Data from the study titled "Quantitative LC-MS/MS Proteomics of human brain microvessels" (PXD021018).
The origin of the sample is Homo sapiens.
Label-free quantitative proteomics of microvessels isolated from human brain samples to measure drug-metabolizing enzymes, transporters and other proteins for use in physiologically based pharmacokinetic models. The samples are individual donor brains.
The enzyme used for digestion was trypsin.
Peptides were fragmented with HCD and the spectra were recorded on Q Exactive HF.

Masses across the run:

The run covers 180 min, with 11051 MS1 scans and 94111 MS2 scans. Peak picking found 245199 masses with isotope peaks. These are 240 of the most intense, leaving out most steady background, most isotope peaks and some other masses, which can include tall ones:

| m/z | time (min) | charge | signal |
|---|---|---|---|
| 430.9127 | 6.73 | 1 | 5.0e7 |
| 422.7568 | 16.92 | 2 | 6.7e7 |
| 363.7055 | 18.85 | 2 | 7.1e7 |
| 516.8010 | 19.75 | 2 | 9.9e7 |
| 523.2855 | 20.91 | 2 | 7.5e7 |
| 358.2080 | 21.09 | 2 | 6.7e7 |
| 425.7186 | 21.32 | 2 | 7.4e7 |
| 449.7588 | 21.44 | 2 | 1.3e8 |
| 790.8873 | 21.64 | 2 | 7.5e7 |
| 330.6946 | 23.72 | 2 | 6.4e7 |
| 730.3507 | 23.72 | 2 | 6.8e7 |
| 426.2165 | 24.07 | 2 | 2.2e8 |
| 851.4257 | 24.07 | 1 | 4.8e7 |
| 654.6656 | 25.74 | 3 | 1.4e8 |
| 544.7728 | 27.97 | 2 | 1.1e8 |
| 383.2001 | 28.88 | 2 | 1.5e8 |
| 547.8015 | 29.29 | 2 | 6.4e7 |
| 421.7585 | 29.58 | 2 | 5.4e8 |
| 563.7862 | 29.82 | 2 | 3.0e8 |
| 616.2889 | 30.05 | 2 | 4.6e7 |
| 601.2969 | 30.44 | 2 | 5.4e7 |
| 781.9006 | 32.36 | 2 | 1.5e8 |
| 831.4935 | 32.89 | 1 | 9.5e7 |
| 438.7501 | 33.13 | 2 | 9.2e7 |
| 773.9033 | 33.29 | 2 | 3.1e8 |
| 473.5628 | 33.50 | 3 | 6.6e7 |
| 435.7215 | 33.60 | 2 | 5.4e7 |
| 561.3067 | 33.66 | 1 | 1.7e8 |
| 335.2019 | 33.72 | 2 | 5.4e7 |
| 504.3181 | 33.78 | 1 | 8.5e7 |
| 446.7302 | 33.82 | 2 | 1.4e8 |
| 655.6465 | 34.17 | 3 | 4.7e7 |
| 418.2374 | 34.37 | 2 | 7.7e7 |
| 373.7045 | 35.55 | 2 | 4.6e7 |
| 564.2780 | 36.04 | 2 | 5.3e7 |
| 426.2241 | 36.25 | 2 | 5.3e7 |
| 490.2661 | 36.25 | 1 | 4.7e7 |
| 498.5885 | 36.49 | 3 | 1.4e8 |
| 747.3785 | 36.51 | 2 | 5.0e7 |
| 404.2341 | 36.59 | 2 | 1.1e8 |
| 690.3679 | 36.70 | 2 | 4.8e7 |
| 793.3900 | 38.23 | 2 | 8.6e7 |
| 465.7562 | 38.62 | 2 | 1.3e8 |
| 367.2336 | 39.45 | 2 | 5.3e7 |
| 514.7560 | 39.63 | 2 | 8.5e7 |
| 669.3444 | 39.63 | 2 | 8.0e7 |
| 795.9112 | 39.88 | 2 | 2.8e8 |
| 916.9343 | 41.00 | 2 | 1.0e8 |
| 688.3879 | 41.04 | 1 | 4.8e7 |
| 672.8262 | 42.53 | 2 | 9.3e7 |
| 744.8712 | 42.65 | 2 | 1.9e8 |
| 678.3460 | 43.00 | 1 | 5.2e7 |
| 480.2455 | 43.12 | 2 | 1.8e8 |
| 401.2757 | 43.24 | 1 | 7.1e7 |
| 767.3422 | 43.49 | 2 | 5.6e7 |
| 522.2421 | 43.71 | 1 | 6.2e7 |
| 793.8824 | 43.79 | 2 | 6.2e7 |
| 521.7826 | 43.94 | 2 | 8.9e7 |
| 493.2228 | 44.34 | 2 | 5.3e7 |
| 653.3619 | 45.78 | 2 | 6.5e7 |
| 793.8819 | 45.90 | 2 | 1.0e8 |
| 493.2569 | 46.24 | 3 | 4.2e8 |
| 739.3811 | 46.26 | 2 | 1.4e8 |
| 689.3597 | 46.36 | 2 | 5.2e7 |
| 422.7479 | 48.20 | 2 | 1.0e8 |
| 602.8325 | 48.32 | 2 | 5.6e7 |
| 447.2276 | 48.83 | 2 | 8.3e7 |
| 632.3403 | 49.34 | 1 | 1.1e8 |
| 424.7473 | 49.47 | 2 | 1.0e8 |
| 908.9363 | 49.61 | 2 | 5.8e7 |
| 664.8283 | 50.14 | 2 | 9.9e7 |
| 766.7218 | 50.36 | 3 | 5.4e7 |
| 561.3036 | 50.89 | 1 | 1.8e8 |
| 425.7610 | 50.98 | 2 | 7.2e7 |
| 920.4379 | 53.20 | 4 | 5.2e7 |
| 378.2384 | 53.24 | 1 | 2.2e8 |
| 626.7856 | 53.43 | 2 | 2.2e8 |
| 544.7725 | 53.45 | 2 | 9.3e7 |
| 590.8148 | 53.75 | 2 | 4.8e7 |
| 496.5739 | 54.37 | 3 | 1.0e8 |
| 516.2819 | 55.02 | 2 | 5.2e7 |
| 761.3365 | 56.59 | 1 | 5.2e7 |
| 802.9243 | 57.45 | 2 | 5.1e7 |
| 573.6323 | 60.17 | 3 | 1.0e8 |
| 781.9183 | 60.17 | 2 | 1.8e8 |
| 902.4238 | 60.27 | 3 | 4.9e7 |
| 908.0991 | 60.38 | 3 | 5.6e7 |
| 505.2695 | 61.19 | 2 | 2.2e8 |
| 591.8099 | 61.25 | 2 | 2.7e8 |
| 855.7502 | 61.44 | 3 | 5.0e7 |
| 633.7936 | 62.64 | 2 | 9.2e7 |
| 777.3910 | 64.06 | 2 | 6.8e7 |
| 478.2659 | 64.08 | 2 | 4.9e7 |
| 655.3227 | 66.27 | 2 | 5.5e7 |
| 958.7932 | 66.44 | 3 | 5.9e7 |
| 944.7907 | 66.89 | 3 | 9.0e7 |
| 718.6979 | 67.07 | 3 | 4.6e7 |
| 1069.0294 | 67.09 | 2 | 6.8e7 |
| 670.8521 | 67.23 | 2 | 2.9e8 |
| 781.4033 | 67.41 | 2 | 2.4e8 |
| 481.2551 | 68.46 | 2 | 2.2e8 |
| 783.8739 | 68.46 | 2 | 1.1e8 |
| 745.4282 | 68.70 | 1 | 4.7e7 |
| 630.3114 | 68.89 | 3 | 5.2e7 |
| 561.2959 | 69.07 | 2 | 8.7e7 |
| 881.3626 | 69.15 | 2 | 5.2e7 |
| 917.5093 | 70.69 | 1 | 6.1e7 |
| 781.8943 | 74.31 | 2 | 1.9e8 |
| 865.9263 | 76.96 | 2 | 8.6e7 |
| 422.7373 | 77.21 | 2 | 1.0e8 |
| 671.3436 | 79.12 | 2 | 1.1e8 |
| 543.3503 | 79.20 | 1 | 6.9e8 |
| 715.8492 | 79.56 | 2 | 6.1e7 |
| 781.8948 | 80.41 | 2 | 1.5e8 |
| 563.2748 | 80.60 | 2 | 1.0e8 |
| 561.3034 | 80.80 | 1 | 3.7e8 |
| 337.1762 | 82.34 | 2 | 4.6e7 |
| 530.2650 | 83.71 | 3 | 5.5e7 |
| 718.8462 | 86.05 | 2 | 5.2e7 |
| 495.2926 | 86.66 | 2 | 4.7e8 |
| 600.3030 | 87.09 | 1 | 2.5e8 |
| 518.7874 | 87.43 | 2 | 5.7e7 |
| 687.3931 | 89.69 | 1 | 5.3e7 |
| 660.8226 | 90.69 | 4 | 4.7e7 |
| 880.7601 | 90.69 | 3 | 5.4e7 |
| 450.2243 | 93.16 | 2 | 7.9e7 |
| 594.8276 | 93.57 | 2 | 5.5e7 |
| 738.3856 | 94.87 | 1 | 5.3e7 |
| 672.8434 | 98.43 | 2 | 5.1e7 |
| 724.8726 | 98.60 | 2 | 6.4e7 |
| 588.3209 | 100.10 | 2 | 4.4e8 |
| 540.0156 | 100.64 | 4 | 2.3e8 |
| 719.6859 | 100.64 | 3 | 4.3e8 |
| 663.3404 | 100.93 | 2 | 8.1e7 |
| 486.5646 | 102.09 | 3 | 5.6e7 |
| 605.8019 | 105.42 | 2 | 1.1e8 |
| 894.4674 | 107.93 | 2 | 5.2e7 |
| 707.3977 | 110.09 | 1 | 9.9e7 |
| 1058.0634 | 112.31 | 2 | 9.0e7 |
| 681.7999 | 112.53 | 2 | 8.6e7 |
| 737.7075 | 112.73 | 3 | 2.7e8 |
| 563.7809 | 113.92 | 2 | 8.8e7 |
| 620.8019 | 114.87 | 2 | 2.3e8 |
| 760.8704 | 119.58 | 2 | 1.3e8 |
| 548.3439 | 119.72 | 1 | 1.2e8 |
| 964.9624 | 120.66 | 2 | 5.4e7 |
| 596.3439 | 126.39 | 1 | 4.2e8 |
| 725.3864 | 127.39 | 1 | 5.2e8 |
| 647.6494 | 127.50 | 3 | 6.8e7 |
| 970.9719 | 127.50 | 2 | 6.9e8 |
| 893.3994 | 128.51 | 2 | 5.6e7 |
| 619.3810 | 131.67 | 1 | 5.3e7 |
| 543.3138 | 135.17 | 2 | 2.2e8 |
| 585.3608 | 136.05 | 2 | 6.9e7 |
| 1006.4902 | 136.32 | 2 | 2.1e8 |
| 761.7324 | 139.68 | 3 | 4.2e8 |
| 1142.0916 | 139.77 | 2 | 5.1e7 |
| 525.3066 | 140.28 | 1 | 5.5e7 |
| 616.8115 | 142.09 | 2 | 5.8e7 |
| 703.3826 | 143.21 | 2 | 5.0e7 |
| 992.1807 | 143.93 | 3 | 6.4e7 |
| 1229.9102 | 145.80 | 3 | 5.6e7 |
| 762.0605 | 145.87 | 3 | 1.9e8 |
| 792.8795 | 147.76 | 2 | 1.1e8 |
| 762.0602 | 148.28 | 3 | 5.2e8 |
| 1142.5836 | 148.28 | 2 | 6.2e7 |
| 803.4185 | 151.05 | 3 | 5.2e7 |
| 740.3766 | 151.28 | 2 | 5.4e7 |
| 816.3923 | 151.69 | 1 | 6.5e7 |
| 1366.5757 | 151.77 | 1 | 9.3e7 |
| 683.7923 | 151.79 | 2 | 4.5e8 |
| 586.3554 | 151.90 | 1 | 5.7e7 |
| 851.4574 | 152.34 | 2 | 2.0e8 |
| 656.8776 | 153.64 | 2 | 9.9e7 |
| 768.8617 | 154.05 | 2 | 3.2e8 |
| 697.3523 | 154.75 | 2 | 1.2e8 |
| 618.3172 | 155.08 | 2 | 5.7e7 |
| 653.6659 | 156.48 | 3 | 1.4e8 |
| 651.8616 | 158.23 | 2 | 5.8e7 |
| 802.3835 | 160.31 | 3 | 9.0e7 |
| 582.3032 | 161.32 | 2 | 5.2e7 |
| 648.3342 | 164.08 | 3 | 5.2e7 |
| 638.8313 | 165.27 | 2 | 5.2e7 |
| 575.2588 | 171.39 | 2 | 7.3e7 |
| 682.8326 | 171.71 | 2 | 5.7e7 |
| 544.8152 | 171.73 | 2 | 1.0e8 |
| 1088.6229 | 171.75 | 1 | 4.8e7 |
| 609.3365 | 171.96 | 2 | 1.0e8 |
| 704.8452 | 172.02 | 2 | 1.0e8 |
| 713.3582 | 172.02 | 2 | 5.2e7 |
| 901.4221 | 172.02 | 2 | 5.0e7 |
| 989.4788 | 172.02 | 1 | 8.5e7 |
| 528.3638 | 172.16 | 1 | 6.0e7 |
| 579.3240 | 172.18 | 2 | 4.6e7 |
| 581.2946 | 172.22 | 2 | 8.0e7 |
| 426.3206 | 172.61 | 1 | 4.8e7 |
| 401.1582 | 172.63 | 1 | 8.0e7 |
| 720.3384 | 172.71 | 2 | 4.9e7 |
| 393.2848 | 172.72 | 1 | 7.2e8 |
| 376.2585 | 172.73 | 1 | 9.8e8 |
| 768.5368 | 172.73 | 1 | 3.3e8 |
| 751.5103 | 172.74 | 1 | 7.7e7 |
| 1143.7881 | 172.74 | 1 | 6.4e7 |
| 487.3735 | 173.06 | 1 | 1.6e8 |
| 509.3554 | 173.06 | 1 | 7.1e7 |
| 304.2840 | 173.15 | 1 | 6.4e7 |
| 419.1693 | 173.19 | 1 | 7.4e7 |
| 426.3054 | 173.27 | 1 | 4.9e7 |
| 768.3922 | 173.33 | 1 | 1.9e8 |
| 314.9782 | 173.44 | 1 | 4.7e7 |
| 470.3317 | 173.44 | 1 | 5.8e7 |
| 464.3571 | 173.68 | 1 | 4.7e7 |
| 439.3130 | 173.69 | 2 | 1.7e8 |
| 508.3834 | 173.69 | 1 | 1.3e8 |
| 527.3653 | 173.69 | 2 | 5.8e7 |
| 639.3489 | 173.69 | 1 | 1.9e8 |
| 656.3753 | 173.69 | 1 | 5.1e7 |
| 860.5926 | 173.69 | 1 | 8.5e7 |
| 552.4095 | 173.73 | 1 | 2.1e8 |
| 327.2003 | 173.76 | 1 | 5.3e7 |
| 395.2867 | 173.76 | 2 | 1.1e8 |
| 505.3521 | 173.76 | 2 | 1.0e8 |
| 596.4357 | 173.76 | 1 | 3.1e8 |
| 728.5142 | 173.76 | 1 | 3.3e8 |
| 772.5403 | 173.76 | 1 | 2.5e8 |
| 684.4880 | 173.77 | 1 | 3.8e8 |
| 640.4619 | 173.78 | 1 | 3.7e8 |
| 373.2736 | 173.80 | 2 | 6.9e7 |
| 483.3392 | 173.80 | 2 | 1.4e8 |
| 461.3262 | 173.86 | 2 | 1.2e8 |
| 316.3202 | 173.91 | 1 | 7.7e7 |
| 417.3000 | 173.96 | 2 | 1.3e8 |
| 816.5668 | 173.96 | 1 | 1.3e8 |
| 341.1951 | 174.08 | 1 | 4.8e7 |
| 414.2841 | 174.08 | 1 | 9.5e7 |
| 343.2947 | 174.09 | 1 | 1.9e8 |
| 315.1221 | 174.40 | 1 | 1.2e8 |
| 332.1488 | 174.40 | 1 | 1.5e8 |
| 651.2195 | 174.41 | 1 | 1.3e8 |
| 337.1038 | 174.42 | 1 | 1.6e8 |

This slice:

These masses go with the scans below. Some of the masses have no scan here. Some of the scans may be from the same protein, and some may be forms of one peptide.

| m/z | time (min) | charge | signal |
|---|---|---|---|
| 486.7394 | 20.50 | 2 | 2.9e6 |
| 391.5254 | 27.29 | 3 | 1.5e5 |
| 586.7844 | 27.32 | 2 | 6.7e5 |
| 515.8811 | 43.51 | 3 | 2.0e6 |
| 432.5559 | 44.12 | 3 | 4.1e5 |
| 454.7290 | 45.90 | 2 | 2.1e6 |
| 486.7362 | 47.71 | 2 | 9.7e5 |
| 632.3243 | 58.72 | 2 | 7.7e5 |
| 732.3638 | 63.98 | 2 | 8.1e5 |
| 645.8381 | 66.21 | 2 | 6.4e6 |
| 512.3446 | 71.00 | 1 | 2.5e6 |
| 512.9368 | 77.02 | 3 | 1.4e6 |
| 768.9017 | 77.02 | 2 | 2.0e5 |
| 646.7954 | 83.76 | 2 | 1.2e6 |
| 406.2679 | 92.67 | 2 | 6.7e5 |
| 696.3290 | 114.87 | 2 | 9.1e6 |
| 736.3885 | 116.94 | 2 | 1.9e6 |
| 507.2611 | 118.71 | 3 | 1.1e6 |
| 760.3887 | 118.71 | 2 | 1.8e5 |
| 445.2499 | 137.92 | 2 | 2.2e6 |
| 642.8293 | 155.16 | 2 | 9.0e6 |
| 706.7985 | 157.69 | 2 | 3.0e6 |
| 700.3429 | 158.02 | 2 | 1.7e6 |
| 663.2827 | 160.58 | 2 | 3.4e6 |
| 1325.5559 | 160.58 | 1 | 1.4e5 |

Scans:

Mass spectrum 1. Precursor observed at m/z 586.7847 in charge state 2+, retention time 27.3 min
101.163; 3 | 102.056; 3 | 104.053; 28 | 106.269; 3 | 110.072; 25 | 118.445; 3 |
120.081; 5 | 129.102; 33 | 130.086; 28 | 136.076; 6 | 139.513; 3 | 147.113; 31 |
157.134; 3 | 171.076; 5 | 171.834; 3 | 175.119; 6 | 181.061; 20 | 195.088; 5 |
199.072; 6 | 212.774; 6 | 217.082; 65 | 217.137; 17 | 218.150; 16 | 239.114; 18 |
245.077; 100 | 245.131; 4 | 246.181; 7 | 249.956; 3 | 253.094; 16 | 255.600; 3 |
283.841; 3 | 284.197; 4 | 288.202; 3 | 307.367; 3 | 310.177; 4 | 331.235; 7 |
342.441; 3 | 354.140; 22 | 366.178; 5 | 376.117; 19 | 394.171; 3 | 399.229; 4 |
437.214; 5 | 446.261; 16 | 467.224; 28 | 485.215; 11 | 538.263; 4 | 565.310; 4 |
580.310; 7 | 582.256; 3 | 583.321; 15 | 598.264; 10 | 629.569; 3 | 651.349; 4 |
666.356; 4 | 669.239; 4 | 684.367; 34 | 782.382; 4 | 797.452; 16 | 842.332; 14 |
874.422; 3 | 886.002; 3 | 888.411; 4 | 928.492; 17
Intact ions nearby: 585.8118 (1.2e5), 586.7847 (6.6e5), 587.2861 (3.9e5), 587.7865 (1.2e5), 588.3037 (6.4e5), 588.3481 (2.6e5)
Peptide candidates:
1. DEMLTHDIAK, 99%
Protein: EH domain-containing protein 2 (EHD2, Q9NZN4)
Peak annotations:
102.056: immonium E
104.053: immonium M
110.072: immonium H
129.102: y1-H2O
130.086: y1-NH3
147.113: y1
217.082: a2
217.137: int. ML-CO
218.150: y2
239.114: int. TH
245.077: b2
245.131: int. ML
253.094: int. HD
331.235: y3
354.140: int. THD
366.178: int. HDI
376.117: b3
399.229: y7++
437.214: int. HDIA
446.261: y4
467.224: int. LTHD
565.310: y5-H2O
583.321: y5
666.356: y6-H2O
684.367: y6
797.452: y7
842.332: b7
928.492: y8

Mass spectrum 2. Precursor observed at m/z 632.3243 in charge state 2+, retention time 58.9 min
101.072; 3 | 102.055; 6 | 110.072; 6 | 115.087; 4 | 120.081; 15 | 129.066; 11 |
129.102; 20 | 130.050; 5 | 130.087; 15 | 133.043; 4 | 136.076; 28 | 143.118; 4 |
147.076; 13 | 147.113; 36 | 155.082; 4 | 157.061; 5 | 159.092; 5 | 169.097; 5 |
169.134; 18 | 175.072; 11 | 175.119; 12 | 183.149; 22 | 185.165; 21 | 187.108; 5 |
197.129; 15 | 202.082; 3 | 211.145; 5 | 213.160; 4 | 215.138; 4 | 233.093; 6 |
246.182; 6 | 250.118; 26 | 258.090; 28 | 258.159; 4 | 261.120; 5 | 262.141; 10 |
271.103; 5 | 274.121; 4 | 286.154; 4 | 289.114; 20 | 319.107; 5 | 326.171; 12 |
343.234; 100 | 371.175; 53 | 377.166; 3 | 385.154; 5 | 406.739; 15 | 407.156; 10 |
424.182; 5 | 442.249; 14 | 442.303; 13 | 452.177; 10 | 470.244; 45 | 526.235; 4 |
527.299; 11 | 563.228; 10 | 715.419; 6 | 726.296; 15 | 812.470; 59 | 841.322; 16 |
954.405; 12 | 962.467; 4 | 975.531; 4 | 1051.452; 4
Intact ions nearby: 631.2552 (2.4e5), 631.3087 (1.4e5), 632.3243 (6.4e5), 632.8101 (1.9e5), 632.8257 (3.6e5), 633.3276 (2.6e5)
Peptide candidates:
1. SSNYPC[Carbamidomethyl]LVPVK, 99%
Protein: Carbonic anhydrase 4 (CA4, P22748)
Peak annotations:
129.102: y1-H2O
130.087: y1-NH3
133.043: immonium C(cam)
136.076: immonium Y
147.076: a2
147.113: y1
157.061: b2-H2O
169.134: int. VP-CO
175.072: b2
185.165: int. LV-CO
197.129: int. VP
202.082: int. SN
213.160: int. LV
246.182: y2
258.090: int. PC[Carbamidomethyl]
261.120: a3
271.103: b3-H2O
274.121: int. C[Carbamidomethyl]L
289.114: b3
343.234: y3
371.175: int. PC[Carbamidomethyl]L
406.739: y7++
424.182: a4
442.303: y4
452.177: b4
470.244: int. PC[Carbamidomethyl]LV
715.419: y6
812.470: y7
975.531: y8

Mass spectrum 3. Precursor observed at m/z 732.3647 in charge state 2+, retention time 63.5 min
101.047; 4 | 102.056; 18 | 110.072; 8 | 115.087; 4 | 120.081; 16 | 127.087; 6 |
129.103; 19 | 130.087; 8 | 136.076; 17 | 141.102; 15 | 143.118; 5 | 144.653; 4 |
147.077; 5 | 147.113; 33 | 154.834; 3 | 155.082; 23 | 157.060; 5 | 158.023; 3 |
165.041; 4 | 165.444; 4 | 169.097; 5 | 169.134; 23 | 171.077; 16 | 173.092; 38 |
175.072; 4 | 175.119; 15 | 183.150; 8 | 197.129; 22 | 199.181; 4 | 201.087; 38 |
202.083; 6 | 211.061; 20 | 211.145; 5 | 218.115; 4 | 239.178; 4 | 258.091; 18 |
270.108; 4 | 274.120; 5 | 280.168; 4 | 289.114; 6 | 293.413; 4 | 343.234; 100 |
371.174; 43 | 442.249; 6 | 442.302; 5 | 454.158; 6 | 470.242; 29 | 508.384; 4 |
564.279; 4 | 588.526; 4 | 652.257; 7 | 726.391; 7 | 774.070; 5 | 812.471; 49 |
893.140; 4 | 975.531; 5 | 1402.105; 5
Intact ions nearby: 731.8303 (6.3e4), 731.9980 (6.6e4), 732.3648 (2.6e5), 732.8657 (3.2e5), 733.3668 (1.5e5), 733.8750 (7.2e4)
Compared with scan 2, this peptide measures about 200.08 Da heavier. Recurring here: that scan's y1, y3, y4, y7 and y8. Shifted by that mass: scan 2's b4 to 652.257 (b6 here).
Peptide candidates:
1. AESSNYPC[Carbamidomethyl]LVPVK, 99%
Protein: Carbonic anhydrase 4 (CA4, P22748)
Peak annotations:
102.056: immonium E
129.103: y1-H2O
130.087: y1-NH3
136.076: immonium Y
147.077: int. SS-CO
147.113: y1
157.060: int. SS-H2O
169.134: int. VP-CO
173.092: a2
175.072: int. SS
197.129: int. VP
201.087: b2
202.083: int. SN
258.091: int. PC[Carbamidomethyl]
270.108: b3-H2O
274.120: int. C[Carbamidomethyl]L
289.114: int. SSN
343.234: y3
371.174: int. PC[Carbamidomethyl]L
442.302: y4
470.242: int. PC[Carbamidomethyl]LV
652.257: b6
812.471: y7
975.531: y8

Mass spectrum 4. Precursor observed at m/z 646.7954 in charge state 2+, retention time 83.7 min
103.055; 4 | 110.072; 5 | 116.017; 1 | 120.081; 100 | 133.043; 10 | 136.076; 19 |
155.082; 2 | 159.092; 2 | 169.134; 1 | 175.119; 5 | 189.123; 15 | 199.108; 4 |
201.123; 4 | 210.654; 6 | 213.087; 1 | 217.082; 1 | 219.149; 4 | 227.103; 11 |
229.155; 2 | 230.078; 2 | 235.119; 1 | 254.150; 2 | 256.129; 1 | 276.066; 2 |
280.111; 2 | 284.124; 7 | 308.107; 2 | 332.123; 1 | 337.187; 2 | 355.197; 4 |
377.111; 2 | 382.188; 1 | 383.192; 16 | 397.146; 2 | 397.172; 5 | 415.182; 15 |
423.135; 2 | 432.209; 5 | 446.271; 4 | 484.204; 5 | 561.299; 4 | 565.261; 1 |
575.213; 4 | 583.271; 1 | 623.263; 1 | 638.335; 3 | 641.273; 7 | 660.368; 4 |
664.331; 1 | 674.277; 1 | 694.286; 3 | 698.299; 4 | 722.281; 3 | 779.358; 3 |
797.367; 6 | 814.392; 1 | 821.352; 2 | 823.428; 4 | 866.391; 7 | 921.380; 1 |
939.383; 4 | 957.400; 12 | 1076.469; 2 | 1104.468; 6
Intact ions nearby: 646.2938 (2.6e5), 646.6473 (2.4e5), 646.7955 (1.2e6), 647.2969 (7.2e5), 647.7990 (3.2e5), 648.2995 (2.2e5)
Peptide candidates:
1. VGPEPTTDC[Carbamidomethyl]FVA, 80%
2. other, 20%
Protein: EH domain-containing protein 2 (EHD2, Q9NZN4), if the peptide is right
Peak annotations:
120.081: immonium F
133.043: immonium C(cam)
155.082: int. GP
189.123: y2
199.108: int. PT
217.082: int. TD
227.103: int. PE
254.150: b3
276.066: int. DC[Carbamidomethyl]
280.111: int. C[Carbamidomethyl]F-CO
284.124: int. GPE
308.107: int. C[Carbamidomethyl]F
355.197: a4
377.111: int. TDC[Carbamidomethyl]
383.192: b4
415.182: int. PTTD
423.135: int. DC[Carbamidomethyl]F
575.213: int. PTTDC[Carbamidomethyl]
664.331: b7-H2O
694.286: y6-H2O
722.281: int. PTTDC[Carbamidomethyl]F
779.358: b8-H2O
797.367: b8
939.383: b9-H2O
957.400: b9
1076.469: a10
1104.468: b10

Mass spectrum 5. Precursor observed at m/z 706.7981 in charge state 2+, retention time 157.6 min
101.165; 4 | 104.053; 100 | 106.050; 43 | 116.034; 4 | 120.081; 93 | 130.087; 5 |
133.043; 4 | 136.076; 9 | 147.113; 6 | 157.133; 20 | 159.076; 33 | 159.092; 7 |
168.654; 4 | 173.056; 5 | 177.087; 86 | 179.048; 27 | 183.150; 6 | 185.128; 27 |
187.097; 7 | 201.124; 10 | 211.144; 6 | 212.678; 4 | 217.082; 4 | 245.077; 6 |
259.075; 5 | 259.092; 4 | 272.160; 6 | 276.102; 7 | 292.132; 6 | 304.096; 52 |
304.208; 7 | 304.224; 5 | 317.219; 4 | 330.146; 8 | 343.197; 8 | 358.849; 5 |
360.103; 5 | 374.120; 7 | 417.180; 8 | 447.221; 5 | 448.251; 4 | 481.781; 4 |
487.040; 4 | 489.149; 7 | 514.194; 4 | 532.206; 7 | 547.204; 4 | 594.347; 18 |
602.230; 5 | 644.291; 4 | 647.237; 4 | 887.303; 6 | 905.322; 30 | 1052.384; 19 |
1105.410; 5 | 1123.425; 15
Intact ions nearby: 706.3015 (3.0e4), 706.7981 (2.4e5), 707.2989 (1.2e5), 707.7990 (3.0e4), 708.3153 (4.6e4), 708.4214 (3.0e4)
Peptide candidates:
1. DGMLDDEEFALAS, 99%
Protein: EH domain-containing protein 2 (EHD2, Q9NZN4)
Peak annotations:
104.053: immonium M
106.050: y1
120.081: immonium F
157.133: int. AL-CO
159.076: y2-H2O
173.056: b2
177.087: y2
185.128: int. AL
217.082: int. DE-CO
245.077: int. DE
259.092: int. EE
272.160: y3-H2O
276.102: a3
304.096: b3
343.197: y4-H2O
360.103: int. DDE
374.120: int. DEE
417.180: b4
489.149: int. DDEE
514.194: b5-H2O
532.206: b5
647.237: b6
887.303: b8-H2O
905.322: b8
1052.384: b9
1105.410: b10-H2O
1123.425: b10

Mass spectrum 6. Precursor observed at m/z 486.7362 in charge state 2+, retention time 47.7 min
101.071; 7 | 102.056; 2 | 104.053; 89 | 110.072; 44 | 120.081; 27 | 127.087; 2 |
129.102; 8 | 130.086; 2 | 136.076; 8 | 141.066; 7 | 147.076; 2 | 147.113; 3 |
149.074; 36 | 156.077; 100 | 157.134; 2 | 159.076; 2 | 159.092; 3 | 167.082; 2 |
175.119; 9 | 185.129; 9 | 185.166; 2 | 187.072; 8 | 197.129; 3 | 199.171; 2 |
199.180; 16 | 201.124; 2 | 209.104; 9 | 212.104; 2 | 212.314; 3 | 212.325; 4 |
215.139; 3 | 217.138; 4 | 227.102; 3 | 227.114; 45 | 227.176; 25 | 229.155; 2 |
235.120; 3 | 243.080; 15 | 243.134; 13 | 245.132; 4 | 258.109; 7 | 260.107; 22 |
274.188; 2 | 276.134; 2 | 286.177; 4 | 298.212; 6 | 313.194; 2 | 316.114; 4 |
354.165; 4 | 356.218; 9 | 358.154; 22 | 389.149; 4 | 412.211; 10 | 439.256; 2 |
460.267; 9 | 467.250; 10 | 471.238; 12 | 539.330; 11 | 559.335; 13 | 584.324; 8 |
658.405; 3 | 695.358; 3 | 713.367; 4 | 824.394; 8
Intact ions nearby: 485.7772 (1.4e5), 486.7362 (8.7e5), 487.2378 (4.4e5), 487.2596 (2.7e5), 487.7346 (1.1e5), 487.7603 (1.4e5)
Peptide candidates:
1. MQELLMAH, 99%
Protein: EH domain-containing protein 2 (EHD2, Q9NZN4)
Peak annotations:
101.071: immonium Q
102.056: immonium E
104.053: immonium M
110.072: immonium H
156.077: y1
199.180: int. LL-CO
209.104: y2-H2O
215.139: int. EL-CO
217.138: int. LM-CO
227.114: y2
227.176: int. LL
243.080: b2-NH3
243.134: int. EL
245.132: int. LM
258.109: int. QE
260.107: b2
356.218: int. ELL
358.154: y3
389.149: b3
412.211: y7-H2O++
471.238: y4
584.324: y5
695.358: y6-H2O
713.367: y6
824.394: y7-NH3

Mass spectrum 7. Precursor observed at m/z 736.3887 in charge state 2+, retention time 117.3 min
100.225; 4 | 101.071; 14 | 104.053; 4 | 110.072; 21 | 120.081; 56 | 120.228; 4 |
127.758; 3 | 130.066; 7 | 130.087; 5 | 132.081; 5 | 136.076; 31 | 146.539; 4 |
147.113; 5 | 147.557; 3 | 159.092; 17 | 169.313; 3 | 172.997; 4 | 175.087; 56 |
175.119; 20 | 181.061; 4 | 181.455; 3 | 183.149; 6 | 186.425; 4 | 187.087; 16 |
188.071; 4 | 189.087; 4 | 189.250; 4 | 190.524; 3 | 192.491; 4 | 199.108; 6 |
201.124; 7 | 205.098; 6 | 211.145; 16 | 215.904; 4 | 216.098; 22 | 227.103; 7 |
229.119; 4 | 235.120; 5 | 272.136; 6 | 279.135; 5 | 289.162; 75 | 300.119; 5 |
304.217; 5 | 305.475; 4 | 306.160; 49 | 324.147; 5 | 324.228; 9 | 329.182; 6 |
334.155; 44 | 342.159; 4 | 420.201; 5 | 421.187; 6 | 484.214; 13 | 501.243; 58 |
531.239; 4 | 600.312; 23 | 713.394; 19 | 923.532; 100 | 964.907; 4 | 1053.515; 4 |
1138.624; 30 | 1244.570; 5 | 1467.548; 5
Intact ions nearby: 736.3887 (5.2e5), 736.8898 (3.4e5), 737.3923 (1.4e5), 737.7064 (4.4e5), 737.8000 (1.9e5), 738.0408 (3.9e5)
Peptide candidates:
1. FWSQPLLVPDNR, 99%
Protein: EH domain-containing protein 2 (EHD2, Q9NZN4)
Peak annotations:
101.071: immonium Q
120.081: immonium F
159.092: immonium W
175.119: y1
183.149: int. PL-CO
211.145: int. PL
216.098: int. SQ
272.136: y2-NH3
289.162: y2
306.160: a2
324.228: int. PLL
334.155: b2
421.187: b3
484.214: y4-NH3
501.243: y4
531.239: b4-H2O
600.312: y5
713.394: y6
923.532: y8
1138.624: y10

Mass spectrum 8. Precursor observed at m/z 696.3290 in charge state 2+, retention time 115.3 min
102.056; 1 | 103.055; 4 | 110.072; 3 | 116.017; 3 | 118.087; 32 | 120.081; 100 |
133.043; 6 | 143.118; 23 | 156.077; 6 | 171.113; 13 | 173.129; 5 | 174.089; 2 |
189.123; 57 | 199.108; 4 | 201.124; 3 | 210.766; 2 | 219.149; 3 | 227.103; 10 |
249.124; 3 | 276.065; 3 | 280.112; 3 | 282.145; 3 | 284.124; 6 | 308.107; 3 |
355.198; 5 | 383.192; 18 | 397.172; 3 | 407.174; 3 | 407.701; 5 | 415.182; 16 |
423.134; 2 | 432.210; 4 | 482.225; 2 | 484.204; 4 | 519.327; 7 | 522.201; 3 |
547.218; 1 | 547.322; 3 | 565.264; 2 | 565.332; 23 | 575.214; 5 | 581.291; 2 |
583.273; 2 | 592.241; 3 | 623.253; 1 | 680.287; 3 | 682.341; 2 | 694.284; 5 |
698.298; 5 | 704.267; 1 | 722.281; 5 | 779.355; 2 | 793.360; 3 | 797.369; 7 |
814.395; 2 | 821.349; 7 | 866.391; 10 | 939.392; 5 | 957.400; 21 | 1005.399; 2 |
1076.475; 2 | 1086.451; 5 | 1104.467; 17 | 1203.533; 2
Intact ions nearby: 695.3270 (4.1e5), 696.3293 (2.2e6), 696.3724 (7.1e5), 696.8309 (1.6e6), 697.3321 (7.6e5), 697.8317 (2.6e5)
Peptide candidates:
1. VGPEPTTDC[Carbamidomethyl]FVAV, 99%
Protein: EH domain-containing protein 2 (EHD2, Q9NZN4)
Peak annotations:
102.056: immonium E
118.087: y1
120.081: immonium F
133.043: immonium C(cam)
171.113: y2-H2O
189.123: y2
199.108: int. PT
227.103: int. PE
276.065: int. DC[Carbamidomethyl]
280.112: int. C[Carbamidomethyl]F-CO
284.124: int. GPE
308.107: int. C[Carbamidomethyl]F
355.198: a4
383.192: b4
407.174: int. C[Carbamidomethyl]FV
415.182: int. PTTD
423.134: int. DC[Carbamidomethyl]F
522.201: int. DC[Carbamidomethyl]FV
575.214: int. PTTDC[Carbamidomethyl]
581.291: b6
682.341: b7
722.281: int. PTTDC[Carbamidomethyl]F
779.355: b8-H2O
793.360: y7-H2O
797.369: b8
939.392: b9-H2O
957.400: b9
1076.475: a10
1086.451: b10-H2O
1104.467: b10
1203.533: b11

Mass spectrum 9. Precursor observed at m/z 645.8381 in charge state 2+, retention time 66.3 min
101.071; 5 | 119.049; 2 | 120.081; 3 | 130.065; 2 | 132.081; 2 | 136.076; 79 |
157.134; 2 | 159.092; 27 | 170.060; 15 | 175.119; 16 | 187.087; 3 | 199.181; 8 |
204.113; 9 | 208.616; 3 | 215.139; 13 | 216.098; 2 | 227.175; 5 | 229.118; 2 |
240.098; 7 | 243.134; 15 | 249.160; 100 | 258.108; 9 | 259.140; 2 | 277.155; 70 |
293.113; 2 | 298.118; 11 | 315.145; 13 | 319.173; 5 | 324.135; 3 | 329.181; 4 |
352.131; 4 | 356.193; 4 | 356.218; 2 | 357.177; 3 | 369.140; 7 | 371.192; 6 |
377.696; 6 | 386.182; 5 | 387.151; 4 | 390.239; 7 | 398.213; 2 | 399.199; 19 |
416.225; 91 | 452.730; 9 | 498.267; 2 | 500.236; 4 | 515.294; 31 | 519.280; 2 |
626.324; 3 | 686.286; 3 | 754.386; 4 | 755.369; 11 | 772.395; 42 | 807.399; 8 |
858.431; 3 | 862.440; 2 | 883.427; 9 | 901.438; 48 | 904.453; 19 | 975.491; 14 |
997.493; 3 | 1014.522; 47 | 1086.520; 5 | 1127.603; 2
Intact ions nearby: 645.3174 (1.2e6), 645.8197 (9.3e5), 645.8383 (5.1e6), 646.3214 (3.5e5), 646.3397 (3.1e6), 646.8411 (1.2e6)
Peptide candidates:
1. YLLEQEVPGSR, 99%
Protein: EH domain-containing protein 2 (EHD2, Q9NZN4)
Peak annotations:
101.071: immonium Q
136.076: immonium Y
175.119: y1
199.181: int. LL-CO
215.139: int. LE-CO
227.175: int. LL
229.118: int. EV
240.098: int. EQ-H2O
243.134: int. LE
249.160: a2
258.108: int. EQ
277.155: b2
319.173: y3
356.218: int. LLE
357.177: int. QEV
369.140: int. EQE-H2O
371.192: int. LEQ
377.696: y7-H2O++
387.151: int. EQE
390.239: b3
398.213: y4-H2O
399.199: y4-NH3
416.225: y4
498.267: y5-NH3
500.236: int. LEQE
515.294: y5
519.280: b4
626.324: y6-H2O
754.386: y7-H2O
755.369: y7-NH3
772.395: y7
858.431: b7-NH3
883.427: y8-H2O
901.438: y8
997.493: y9-NH3
1014.522: y9
1127.603: y10

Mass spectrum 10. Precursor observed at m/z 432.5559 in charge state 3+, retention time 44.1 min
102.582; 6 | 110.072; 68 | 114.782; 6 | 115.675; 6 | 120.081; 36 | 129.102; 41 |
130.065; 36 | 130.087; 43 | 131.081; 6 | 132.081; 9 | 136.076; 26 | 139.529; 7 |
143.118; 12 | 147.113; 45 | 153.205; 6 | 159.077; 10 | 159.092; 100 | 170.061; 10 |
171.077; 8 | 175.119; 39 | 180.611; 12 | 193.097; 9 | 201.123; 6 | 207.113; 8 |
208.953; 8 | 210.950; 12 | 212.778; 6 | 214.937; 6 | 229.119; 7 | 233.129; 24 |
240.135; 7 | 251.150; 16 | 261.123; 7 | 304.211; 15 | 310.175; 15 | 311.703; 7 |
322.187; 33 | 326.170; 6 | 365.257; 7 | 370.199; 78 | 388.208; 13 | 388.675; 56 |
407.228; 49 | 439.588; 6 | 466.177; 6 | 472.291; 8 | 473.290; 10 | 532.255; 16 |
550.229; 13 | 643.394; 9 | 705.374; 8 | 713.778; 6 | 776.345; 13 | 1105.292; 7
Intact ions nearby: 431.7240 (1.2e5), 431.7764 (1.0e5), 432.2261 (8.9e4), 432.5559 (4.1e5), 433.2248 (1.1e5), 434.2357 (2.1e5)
Peptide candidates:
1. HLHWSDLPYK, 99%
Protein: Carbonic anhydrase 4 (CA4, P22748)
Peak annotations:
110.072: immonium H
129.102: y1-H2O
130.087: y1-NH3
136.076: immonium Y
147.113: y1
159.092: immonium W
201.123: int. DL-CO
229.119: int. DL
233.129: int. PY-CO
251.150: b2
261.123: int. PY
310.175: y2
326.170: int. DLP
370.199: b3-H2O
388.208: b3
388.675: b6++
407.228: y3
776.345: b6

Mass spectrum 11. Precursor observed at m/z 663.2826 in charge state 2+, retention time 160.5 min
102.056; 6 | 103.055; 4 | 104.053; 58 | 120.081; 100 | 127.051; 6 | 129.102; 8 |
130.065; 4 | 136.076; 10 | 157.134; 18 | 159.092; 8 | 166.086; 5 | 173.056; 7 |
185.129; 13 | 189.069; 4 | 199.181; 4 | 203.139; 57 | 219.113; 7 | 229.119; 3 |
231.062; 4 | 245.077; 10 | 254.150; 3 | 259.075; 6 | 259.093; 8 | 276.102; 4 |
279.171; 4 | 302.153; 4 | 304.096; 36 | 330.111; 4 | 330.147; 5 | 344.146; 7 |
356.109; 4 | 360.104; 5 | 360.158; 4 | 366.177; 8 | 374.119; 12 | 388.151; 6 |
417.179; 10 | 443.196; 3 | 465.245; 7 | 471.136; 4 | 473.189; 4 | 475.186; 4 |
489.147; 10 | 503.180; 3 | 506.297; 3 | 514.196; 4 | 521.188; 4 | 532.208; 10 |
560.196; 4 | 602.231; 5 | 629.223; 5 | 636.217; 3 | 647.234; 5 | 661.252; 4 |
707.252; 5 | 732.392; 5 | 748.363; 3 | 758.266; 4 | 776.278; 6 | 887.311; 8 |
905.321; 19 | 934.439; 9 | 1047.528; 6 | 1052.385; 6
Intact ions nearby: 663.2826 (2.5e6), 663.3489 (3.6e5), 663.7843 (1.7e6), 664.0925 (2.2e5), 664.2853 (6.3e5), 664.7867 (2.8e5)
Against scan 5, the neutral mass is about 87.03 Da lighter. The peaks in common include that scan's b2, b3, b4, b5, b6, b8 and b9.
Peptide candidates:
1. DGMLDDEEFALA, 99%
Protein: EH domain-containing protein 2 (EHD2, Q9NZN4)
Peak annotations:
102.056: immonium E
104.053: immonium M
120.081: immonium F
173.056: b2
185.129: y2-H2O
189.069: int. GM
203.139: y2
219.113: int. FA
229.119: int. LD
231.062: int. DD
245.077: int. DE
259.093: int. EE
276.102: a3
302.153: int. GML
304.096: b3
344.146: int. LDD
356.109: int. DEE-H2O
360.104: int. DDE
360.158: int. MLD
374.119: int. DEE
417.179: b4
473.189: int. LDDE
475.186: int. MLDD
489.147: int. DDEE
514.196: b5-H2O
521.188: int. DEEF
532.208: b5
629.223: b6-H2O
647.234: b6
758.266: b7-H2O
776.278: b7
887.311: b8-H2O
905.321: b8
1052.385: b9

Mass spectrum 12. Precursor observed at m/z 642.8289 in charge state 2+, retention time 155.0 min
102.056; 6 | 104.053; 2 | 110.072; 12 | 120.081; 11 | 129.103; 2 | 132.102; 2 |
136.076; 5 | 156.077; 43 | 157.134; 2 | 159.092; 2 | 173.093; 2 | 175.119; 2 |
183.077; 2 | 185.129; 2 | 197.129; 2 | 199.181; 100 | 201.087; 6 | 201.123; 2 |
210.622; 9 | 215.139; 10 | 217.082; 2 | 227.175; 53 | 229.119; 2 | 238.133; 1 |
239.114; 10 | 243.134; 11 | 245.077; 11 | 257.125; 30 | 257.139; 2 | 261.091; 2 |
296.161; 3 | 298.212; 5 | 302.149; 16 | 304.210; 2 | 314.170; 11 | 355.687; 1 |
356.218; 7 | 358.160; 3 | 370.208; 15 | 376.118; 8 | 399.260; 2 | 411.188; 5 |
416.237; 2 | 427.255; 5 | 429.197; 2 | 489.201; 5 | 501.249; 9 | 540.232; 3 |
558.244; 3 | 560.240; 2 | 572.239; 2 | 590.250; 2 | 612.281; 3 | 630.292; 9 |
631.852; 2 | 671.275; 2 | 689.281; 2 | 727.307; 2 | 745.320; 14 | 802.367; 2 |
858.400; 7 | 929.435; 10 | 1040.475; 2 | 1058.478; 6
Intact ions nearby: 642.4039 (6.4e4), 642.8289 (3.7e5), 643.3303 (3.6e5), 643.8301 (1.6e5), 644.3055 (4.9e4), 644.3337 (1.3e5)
Peptide candidates:
1. LLEALDEMLTH, 99%
Protein: EH domain-containing protein 2 (EHD2, Q9NZN4)
Peak annotations:
102.056: immonium E
104.053: immonium M
110.072: immonium H
156.077: y1
157.134: int. AL-CO
173.093: int. EA-CO
183.077: int. EA-H2O
185.129: int. AL
197.129: int. LT-H2O
199.181: a2
201.087: int. EA
201.123: int. LD-CO
215.139: int. LT
217.082: int. DE-CO
227.175: b2
229.119: int. LD
239.114: y2-H2O
243.134: int. LE
245.077: int. DE
257.125: y2
261.091: int. EM
296.161: int. LEA-H2O
314.170: int. LEA
356.218: b3
358.160: int. LDE
370.208: y3
376.118: int. DEM
399.260: a4
427.255: b4
429.197: int. EALD
489.201: int. LDEM
501.249: y4
612.281: y5-H2O
630.292: y5
727.307: y6-H2O
745.320: y6
858.400: y7
929.435: y8
1040.475: y9-H2O
1058.478: y9

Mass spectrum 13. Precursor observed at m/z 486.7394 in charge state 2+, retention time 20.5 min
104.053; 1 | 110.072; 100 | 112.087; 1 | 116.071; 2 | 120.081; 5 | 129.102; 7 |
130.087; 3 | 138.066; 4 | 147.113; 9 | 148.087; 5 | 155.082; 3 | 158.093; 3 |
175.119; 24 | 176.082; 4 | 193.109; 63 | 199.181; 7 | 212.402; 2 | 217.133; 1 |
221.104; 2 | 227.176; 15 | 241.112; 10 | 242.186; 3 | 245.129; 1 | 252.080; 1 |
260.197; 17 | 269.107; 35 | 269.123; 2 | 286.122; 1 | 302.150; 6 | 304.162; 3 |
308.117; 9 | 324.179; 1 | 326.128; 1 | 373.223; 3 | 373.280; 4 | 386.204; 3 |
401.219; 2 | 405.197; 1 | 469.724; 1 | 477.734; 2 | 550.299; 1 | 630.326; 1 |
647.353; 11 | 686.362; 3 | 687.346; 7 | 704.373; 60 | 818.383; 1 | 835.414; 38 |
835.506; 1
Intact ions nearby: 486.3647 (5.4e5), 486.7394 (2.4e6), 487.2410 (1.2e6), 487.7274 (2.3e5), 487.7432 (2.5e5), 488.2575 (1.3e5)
Peptide candidates:
1. HMGPFVER, 99%
Protein: EH domain-containing protein 2 (EHD2, Q9NZN4)
Peak annotations:
104.053: immonium M
110.072: immonium H
112.087: immonium R-NH3
120.081: immonium F
155.082: int. GP
158.093: y1-NH3
175.119: y1
217.133: int. PF-CO
241.112: a2
245.129: int. PF
269.107: b2
286.122: int. MGP
302.150: int. GPF
304.162: y2
308.117: b3-H2O
324.179: y5++
326.128: b3
386.204: y3-NH3
401.219: int. GPFV
477.734: precursor-H2O++
550.299: y4
630.326: y5-NH3
647.353: y5
686.362: y6-H2O
687.346: y6-NH3
704.373: y6
818.383: y7-NH3
835.414: y7

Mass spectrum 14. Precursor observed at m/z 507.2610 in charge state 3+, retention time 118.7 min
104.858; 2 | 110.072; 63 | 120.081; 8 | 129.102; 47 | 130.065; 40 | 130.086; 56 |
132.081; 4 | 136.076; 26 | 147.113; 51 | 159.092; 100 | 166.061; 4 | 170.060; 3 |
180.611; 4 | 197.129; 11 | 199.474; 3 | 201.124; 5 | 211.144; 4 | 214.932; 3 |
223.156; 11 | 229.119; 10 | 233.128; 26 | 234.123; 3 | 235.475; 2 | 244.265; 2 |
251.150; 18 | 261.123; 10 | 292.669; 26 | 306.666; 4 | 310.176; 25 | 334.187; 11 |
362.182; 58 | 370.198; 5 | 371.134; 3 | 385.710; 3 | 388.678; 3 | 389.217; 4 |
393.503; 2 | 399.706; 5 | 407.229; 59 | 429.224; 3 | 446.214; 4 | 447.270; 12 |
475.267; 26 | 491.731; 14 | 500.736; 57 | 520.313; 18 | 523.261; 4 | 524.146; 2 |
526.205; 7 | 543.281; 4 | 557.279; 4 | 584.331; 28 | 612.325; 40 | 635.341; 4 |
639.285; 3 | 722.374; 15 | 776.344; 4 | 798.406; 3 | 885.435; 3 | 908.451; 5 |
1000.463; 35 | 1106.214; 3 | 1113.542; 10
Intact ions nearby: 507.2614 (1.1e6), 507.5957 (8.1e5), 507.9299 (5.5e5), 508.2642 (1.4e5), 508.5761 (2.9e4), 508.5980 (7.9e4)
Relative to scan 10, the neutral mass is about 224.12 Da heavier. Shared peaks include that scan's y1, y2 and y3. Moved by the same mass, divided by the ion's charge: scan 10's b2 to 475.267 (b4 here), b3 to 612.325 (b5 here), b6 to 1000.463 (b8 here), b6++ to 500.736 (b8++ here).
Peptide candidates:
1. [Gln->pyro-Glu]-QLHLHWSDLPYK, 99%
Protein: Carbonic anhydrase 4 (CA4, P22748)
Peak annotations:
110.072: immonium H
129.102: y1-H2O
130.086: y1-NH3
136.076: immonium Y
147.113: y1
159.092: immonium W
197.129: a2
201.124: int. DL-CO
211.144: int. LP
223.156: int. LH-CO
229.119: int. DL
233.128: int. PY-CO
251.150: int. LH
261.123: int. PY
306.666: b5++
310.176: y2
334.187: a3
362.182: b3
389.217: y3-H2O
399.706: b6++
407.229: y3
446.214: y7-NH3++
447.270: a4
475.267: b4
491.731: b8-H2O++
500.736: b8++
520.313: y4
523.261: y8++
526.205: int. HWSD
557.279: b9++
584.331: a5
612.325: b5
635.341: y5
722.374: y6
798.406: b6
885.435: b7
908.451: y7
1000.463: b8
1113.542: b9

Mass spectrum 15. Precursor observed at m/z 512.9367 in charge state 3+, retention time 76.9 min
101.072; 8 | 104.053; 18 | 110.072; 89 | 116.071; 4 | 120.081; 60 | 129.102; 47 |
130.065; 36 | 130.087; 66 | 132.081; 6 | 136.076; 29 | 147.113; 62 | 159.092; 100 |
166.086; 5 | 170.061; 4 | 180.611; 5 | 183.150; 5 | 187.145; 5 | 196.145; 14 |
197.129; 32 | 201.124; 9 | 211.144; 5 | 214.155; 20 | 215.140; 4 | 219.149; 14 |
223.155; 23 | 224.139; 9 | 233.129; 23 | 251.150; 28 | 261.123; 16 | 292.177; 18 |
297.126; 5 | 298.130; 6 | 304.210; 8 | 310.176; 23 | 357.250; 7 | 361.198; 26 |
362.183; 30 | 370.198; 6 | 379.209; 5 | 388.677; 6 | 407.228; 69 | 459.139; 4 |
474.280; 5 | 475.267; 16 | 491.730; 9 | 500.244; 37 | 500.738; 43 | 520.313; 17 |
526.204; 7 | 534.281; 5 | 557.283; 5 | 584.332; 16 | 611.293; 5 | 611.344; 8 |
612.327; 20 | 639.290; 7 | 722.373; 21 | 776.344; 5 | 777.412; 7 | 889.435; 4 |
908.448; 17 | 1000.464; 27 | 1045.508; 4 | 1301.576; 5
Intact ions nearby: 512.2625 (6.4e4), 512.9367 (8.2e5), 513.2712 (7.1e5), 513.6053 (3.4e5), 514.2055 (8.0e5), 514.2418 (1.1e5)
Compared with scan 14, the neutral mass is about 17.03 Da heavier. Shared peaks include scan 14's y1, y2, y3, y4, y6 and y7. Moved by the same mass: that scan's b3 to 379.209.
Peptide candidates:
1. QLHLHWSDLPYK, 99%
Protein: Carbonic anhydrase 4 (CA4, P22748)
Peak annotations:
101.072: a1
110.072: immonium H
129.102: y1-H2O
130.087: y1-NH3
136.076: immonium Y
147.113: y1
159.092: immonium W
183.150: int. LP-CO
211.144: int. LP
214.155: a2
223.155: int. LH-CO
224.139: b2-H2O
233.129: int. PY-CO
251.150: int. LH
261.123: int. PY
310.176: y2
361.198: b3-H2O
362.183: b3-NH3
379.209: b3
407.228: y3
474.280: b4-H2O
475.267: b4-NH3
500.244: b8-H2O++
500.738: b8-NH3++
520.313: y4
526.204: int. HWSD
557.283: b9-NH3++
611.344: b5-H2O
612.327: b5-NH3
722.373: y6
908.448: y7
1000.464: b8-NH3
1045.508: y8

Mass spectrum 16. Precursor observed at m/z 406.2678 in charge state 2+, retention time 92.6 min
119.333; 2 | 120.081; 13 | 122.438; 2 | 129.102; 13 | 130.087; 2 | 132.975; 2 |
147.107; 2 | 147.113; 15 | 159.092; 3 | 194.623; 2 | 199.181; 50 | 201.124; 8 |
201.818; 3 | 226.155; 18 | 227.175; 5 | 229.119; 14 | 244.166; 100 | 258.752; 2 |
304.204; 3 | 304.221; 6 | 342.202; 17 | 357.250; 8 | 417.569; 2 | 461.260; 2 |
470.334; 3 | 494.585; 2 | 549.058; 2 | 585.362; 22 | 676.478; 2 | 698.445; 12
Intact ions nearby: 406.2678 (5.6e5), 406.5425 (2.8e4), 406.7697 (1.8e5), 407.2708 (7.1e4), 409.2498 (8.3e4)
Peptide candidates:
1. LLDLLPK, 85%
2. IIDLLPK, 15%
The sequence fits with Ile and with Leu.
Protein: Carbonic anhydrase 4 (CA4, P22748) (or a close relative)
Peak annotations (best match):
129.102: y1-H2O
130.087: y1-NH3
147.113: y1
199.181: a2
201.124: int. LD-CO
226.155: y2-H2O
227.175: b2
229.119: int. LD
244.166: y2
342.202: b3
357.250: y3
470.334: y4
585.362: y5
698.445: y6

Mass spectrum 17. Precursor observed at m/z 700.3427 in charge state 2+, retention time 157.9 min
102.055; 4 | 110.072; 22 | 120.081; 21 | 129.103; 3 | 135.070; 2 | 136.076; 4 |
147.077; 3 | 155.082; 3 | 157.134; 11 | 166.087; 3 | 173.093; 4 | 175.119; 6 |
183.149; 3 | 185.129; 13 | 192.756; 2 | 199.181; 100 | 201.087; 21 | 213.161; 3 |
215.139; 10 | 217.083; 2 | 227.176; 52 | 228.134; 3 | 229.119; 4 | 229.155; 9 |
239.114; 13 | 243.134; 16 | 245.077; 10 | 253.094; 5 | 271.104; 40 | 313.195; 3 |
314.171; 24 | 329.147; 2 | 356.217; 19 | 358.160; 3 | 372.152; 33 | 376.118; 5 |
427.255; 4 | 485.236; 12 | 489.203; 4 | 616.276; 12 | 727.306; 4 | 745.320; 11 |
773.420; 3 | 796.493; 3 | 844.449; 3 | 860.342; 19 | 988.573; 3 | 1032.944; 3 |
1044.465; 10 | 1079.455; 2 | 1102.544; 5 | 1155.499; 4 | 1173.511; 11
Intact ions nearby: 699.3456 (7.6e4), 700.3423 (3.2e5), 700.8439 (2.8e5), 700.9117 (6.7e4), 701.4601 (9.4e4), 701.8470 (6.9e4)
Compared with scan 12, this peptide measures about 115.03 Da heavier. The peaks in common include scan 12's b2, b3 and b4. Shifted by that mass: that scan's y1 to 271.104 (y2 here), y2 to 372.152 (y3 here), y3 to 485.236 (y4 here), y4 to 616.276 (y5 here), y5 to 745.320 (y6 here).
Peptide candidates:
1. LLEALDEMLTHD, 99%
Protein: EH domain-containing protein 2 (EHD2, Q9NZN4)
Peak annotations:
102.055: immonium E
110.072: immonium H
157.134: int. AL-CO
173.093: int. EA-CO
185.129: int. AL
199.181: a2
201.087: int. EA
215.139: int. LT
217.083: int. DE-CO
227.176: b2
229.119: int. LD
239.114: int. TH
243.134: int. LE
245.077: int. DE
253.094: y2-H2O
271.104: y2
314.171: int. LEA
356.217: b3
358.160: int. LDE
372.152: y3
376.118: int. DEM
427.255: b4
485.236: y4
489.203: int. LDEM
616.276: y5
727.306: y6-H2O
745.320: y6
860.342: y7
1044.465: y9
1155.499: y10-H2O
1173.511: y10

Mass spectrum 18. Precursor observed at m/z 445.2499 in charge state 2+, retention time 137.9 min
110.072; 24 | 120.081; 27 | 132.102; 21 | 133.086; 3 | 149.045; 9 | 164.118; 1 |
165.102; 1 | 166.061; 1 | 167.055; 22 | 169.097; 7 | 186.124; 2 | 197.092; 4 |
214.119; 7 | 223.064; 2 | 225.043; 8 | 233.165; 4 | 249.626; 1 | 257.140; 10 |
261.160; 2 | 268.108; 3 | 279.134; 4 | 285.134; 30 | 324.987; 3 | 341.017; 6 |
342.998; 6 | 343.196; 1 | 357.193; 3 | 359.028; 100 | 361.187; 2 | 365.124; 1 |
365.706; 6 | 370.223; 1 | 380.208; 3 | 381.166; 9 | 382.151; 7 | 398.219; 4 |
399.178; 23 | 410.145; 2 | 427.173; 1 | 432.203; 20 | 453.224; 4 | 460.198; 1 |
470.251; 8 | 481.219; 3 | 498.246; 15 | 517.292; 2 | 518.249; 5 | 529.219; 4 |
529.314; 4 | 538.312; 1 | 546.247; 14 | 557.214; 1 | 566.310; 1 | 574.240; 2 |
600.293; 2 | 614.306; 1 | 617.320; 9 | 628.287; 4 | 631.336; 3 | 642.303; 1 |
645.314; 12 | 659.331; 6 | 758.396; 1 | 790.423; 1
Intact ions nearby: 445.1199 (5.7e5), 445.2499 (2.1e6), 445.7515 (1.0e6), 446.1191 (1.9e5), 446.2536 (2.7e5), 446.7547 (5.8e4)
Peptide candidates:
1. VNFHFIL, 98%
Protein: Ubiquitin carboxyl-terminal hydrolase isozyme L1 (UCHL1, P09936)
Peak annotations:
110.072: immonium H
120.081: immonium F
132.102: y1
186.124: a2
197.092: b2-NH3
214.119: b2
249.626: b4++
361.187: b3
398.219: int. HFI
399.178: int. NFH
432.203: int. FHF
470.251: a4
481.219: b4-NH3
498.246: b4
529.314: y4
546.247: int. NFHF
617.320: a5
628.287: b5-NH3
645.314: b5
758.396: b6
790.423: y6

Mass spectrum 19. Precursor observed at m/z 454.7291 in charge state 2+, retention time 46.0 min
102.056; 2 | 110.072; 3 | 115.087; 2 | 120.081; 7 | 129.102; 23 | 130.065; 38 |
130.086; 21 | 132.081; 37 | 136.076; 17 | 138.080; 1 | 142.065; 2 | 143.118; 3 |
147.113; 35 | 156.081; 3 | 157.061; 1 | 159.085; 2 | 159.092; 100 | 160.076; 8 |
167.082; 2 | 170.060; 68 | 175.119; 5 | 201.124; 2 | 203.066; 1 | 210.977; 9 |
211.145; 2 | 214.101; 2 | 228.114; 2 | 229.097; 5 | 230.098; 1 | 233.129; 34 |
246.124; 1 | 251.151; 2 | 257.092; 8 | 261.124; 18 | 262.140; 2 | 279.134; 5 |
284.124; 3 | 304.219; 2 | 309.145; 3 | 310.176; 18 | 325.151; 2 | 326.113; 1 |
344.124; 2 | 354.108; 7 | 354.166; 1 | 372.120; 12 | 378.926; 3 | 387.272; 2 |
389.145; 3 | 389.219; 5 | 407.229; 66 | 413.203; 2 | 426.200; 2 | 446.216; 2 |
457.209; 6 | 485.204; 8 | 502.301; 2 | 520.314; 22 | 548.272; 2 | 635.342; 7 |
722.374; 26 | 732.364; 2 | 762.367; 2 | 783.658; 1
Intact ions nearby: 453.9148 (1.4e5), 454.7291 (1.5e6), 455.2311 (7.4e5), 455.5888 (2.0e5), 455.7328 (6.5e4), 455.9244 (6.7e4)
Compared with scan 10, the neutral mass is about 387.20 Da lighter. Recurring here: that scan's y1, y2 and y3. Moved by the same mass: that scan's b6 to 389.145 (b3 here).
Peptide candidates:
1. WSDLPYK, 99%
Protein: Carbonic anhydrase 4 (CA4, P22748)
Peak annotations:
129.102: y1-H2O
130.086: y1-NH3
136.076: immonium Y
147.113: y1
159.092: immonium W
203.066: int. SD
211.145: int. LP
233.129: int. PY-CO
246.124: a2
261.124: int. PY
310.176: y2
389.145: b3
389.219: y3-H2O
407.229: y3
413.203: int. SDLP
446.216: precursor-NH3++
502.301: y4-H2O
520.314: y4
635.342: y5
722.374: y6

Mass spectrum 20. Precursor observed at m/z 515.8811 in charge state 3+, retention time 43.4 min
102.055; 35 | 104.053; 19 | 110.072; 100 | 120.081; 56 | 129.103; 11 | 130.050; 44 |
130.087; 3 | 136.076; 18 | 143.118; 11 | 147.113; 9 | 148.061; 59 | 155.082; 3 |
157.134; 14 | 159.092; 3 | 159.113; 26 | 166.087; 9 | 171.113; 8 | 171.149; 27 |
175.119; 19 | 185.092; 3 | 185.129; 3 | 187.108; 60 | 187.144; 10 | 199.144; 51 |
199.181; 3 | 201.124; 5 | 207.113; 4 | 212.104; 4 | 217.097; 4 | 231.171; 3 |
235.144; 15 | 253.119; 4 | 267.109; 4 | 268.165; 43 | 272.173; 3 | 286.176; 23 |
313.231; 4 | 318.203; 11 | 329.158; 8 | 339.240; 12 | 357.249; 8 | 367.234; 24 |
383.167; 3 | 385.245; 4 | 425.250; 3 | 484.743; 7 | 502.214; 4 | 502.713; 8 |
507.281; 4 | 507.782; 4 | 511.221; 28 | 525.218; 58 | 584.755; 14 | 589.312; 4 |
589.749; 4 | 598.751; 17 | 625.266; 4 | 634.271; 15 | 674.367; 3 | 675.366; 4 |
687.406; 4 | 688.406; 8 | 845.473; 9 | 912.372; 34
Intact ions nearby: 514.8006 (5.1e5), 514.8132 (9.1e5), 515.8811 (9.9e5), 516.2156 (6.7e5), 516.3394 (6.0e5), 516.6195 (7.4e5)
Peptide candidates:
1. GSEHSLDGEHFAME, 40%
2. other, 60%
Protein: Carbonic anhydrase 4 (CA4, P22748), if the peptide is right
Peak annotations:
102.055: immonium E
104.053: immonium M
110.072: immonium H
120.081: immonium F
130.050: y1-H2O
148.061: y1
201.124: int. SL
267.109: int. EH
525.218: b10++
589.749: b11-H2O++
598.751: b11++
625.266: b12-H2O++
634.271: y5
912.372: b9

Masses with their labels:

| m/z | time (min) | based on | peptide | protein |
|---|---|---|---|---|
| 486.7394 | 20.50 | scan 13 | HMGPFVER | EHD2 |
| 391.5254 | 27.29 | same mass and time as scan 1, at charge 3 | DEMLTHDIAK | EHD2 |
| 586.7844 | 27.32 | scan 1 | DEMLTHDIAK | EHD2 |
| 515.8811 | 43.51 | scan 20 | GSEHSLDGEHFAME (only a guess) | CA4, if the peptide is right |
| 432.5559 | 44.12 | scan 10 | HLHWSDLPYK | CA4 |
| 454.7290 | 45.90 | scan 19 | WSDLPYK | CA4 |
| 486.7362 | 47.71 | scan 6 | MQELLMAH | EHD2 |
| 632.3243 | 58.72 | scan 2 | SSNYPC[Carbamidomethyl]LVPVK | CA4 |
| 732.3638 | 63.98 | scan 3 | AESSNYPC[Carbamidomethyl]LVPVK | CA4 |
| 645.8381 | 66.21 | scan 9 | YLLEQEVPGSR | EHD2 |
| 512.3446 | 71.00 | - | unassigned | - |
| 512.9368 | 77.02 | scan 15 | QLHLHWSDLPYK | CA4 |
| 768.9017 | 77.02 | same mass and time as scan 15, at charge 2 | QLHLHWSDLPYK | CA4 |
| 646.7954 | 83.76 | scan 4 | VGPEPTTDC[Carbamidomethyl]FVA (uncertain) | EHD2, if the peptide is right |
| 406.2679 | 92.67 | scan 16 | LLDLLPK | CA4 (or a close relative) |
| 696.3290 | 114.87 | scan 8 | VGPEPTTDC[Carbamidomethyl]FVAV | EHD2 |
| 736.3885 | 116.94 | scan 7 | FWSQPLLVPDNR | EHD2 |
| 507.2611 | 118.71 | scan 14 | [Gln->pyro-Glu]-QLHLHWSDLPYK | CA4 |
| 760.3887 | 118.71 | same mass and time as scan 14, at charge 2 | [Gln->pyro-Glu]-QLHLHWSDLPYK | CA4 |
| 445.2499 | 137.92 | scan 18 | VNFHFIL | UCHL1 |
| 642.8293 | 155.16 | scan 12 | LLEALDEMLTH | EHD2 |
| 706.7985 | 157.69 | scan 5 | DGMLDDEEFALAS | EHD2 |
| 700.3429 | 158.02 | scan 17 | LLEALDEMLTHD | EHD2 |
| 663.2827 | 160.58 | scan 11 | DGMLDDEEFALA | EHD2 |
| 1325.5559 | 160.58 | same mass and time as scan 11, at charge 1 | DGMLDDEEFALA | EHD2 |

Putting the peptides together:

- Scans 1, 5, 6, 7, 8, 9, 11, 12, 13 and 17: 10 peptides of EH domain-containing protein 2 (EHD2, Q9NZN4). These scans cover residues 77-100, 257-268, 359-366, 378-392, 418-425 and 498-510 of its 543 residues. Scan 4 may belong here too.
- Scans 2, 3, 10, 14, 15, 16 and 19: 6 peptides of Carbonic anhydrase 4 (CA4, P22748). These scans cover residues 29-41, 113-124 and 204-210 of its 312 residues. 1 of the peptides could also come from a close relative. Scan 20 may belong here too.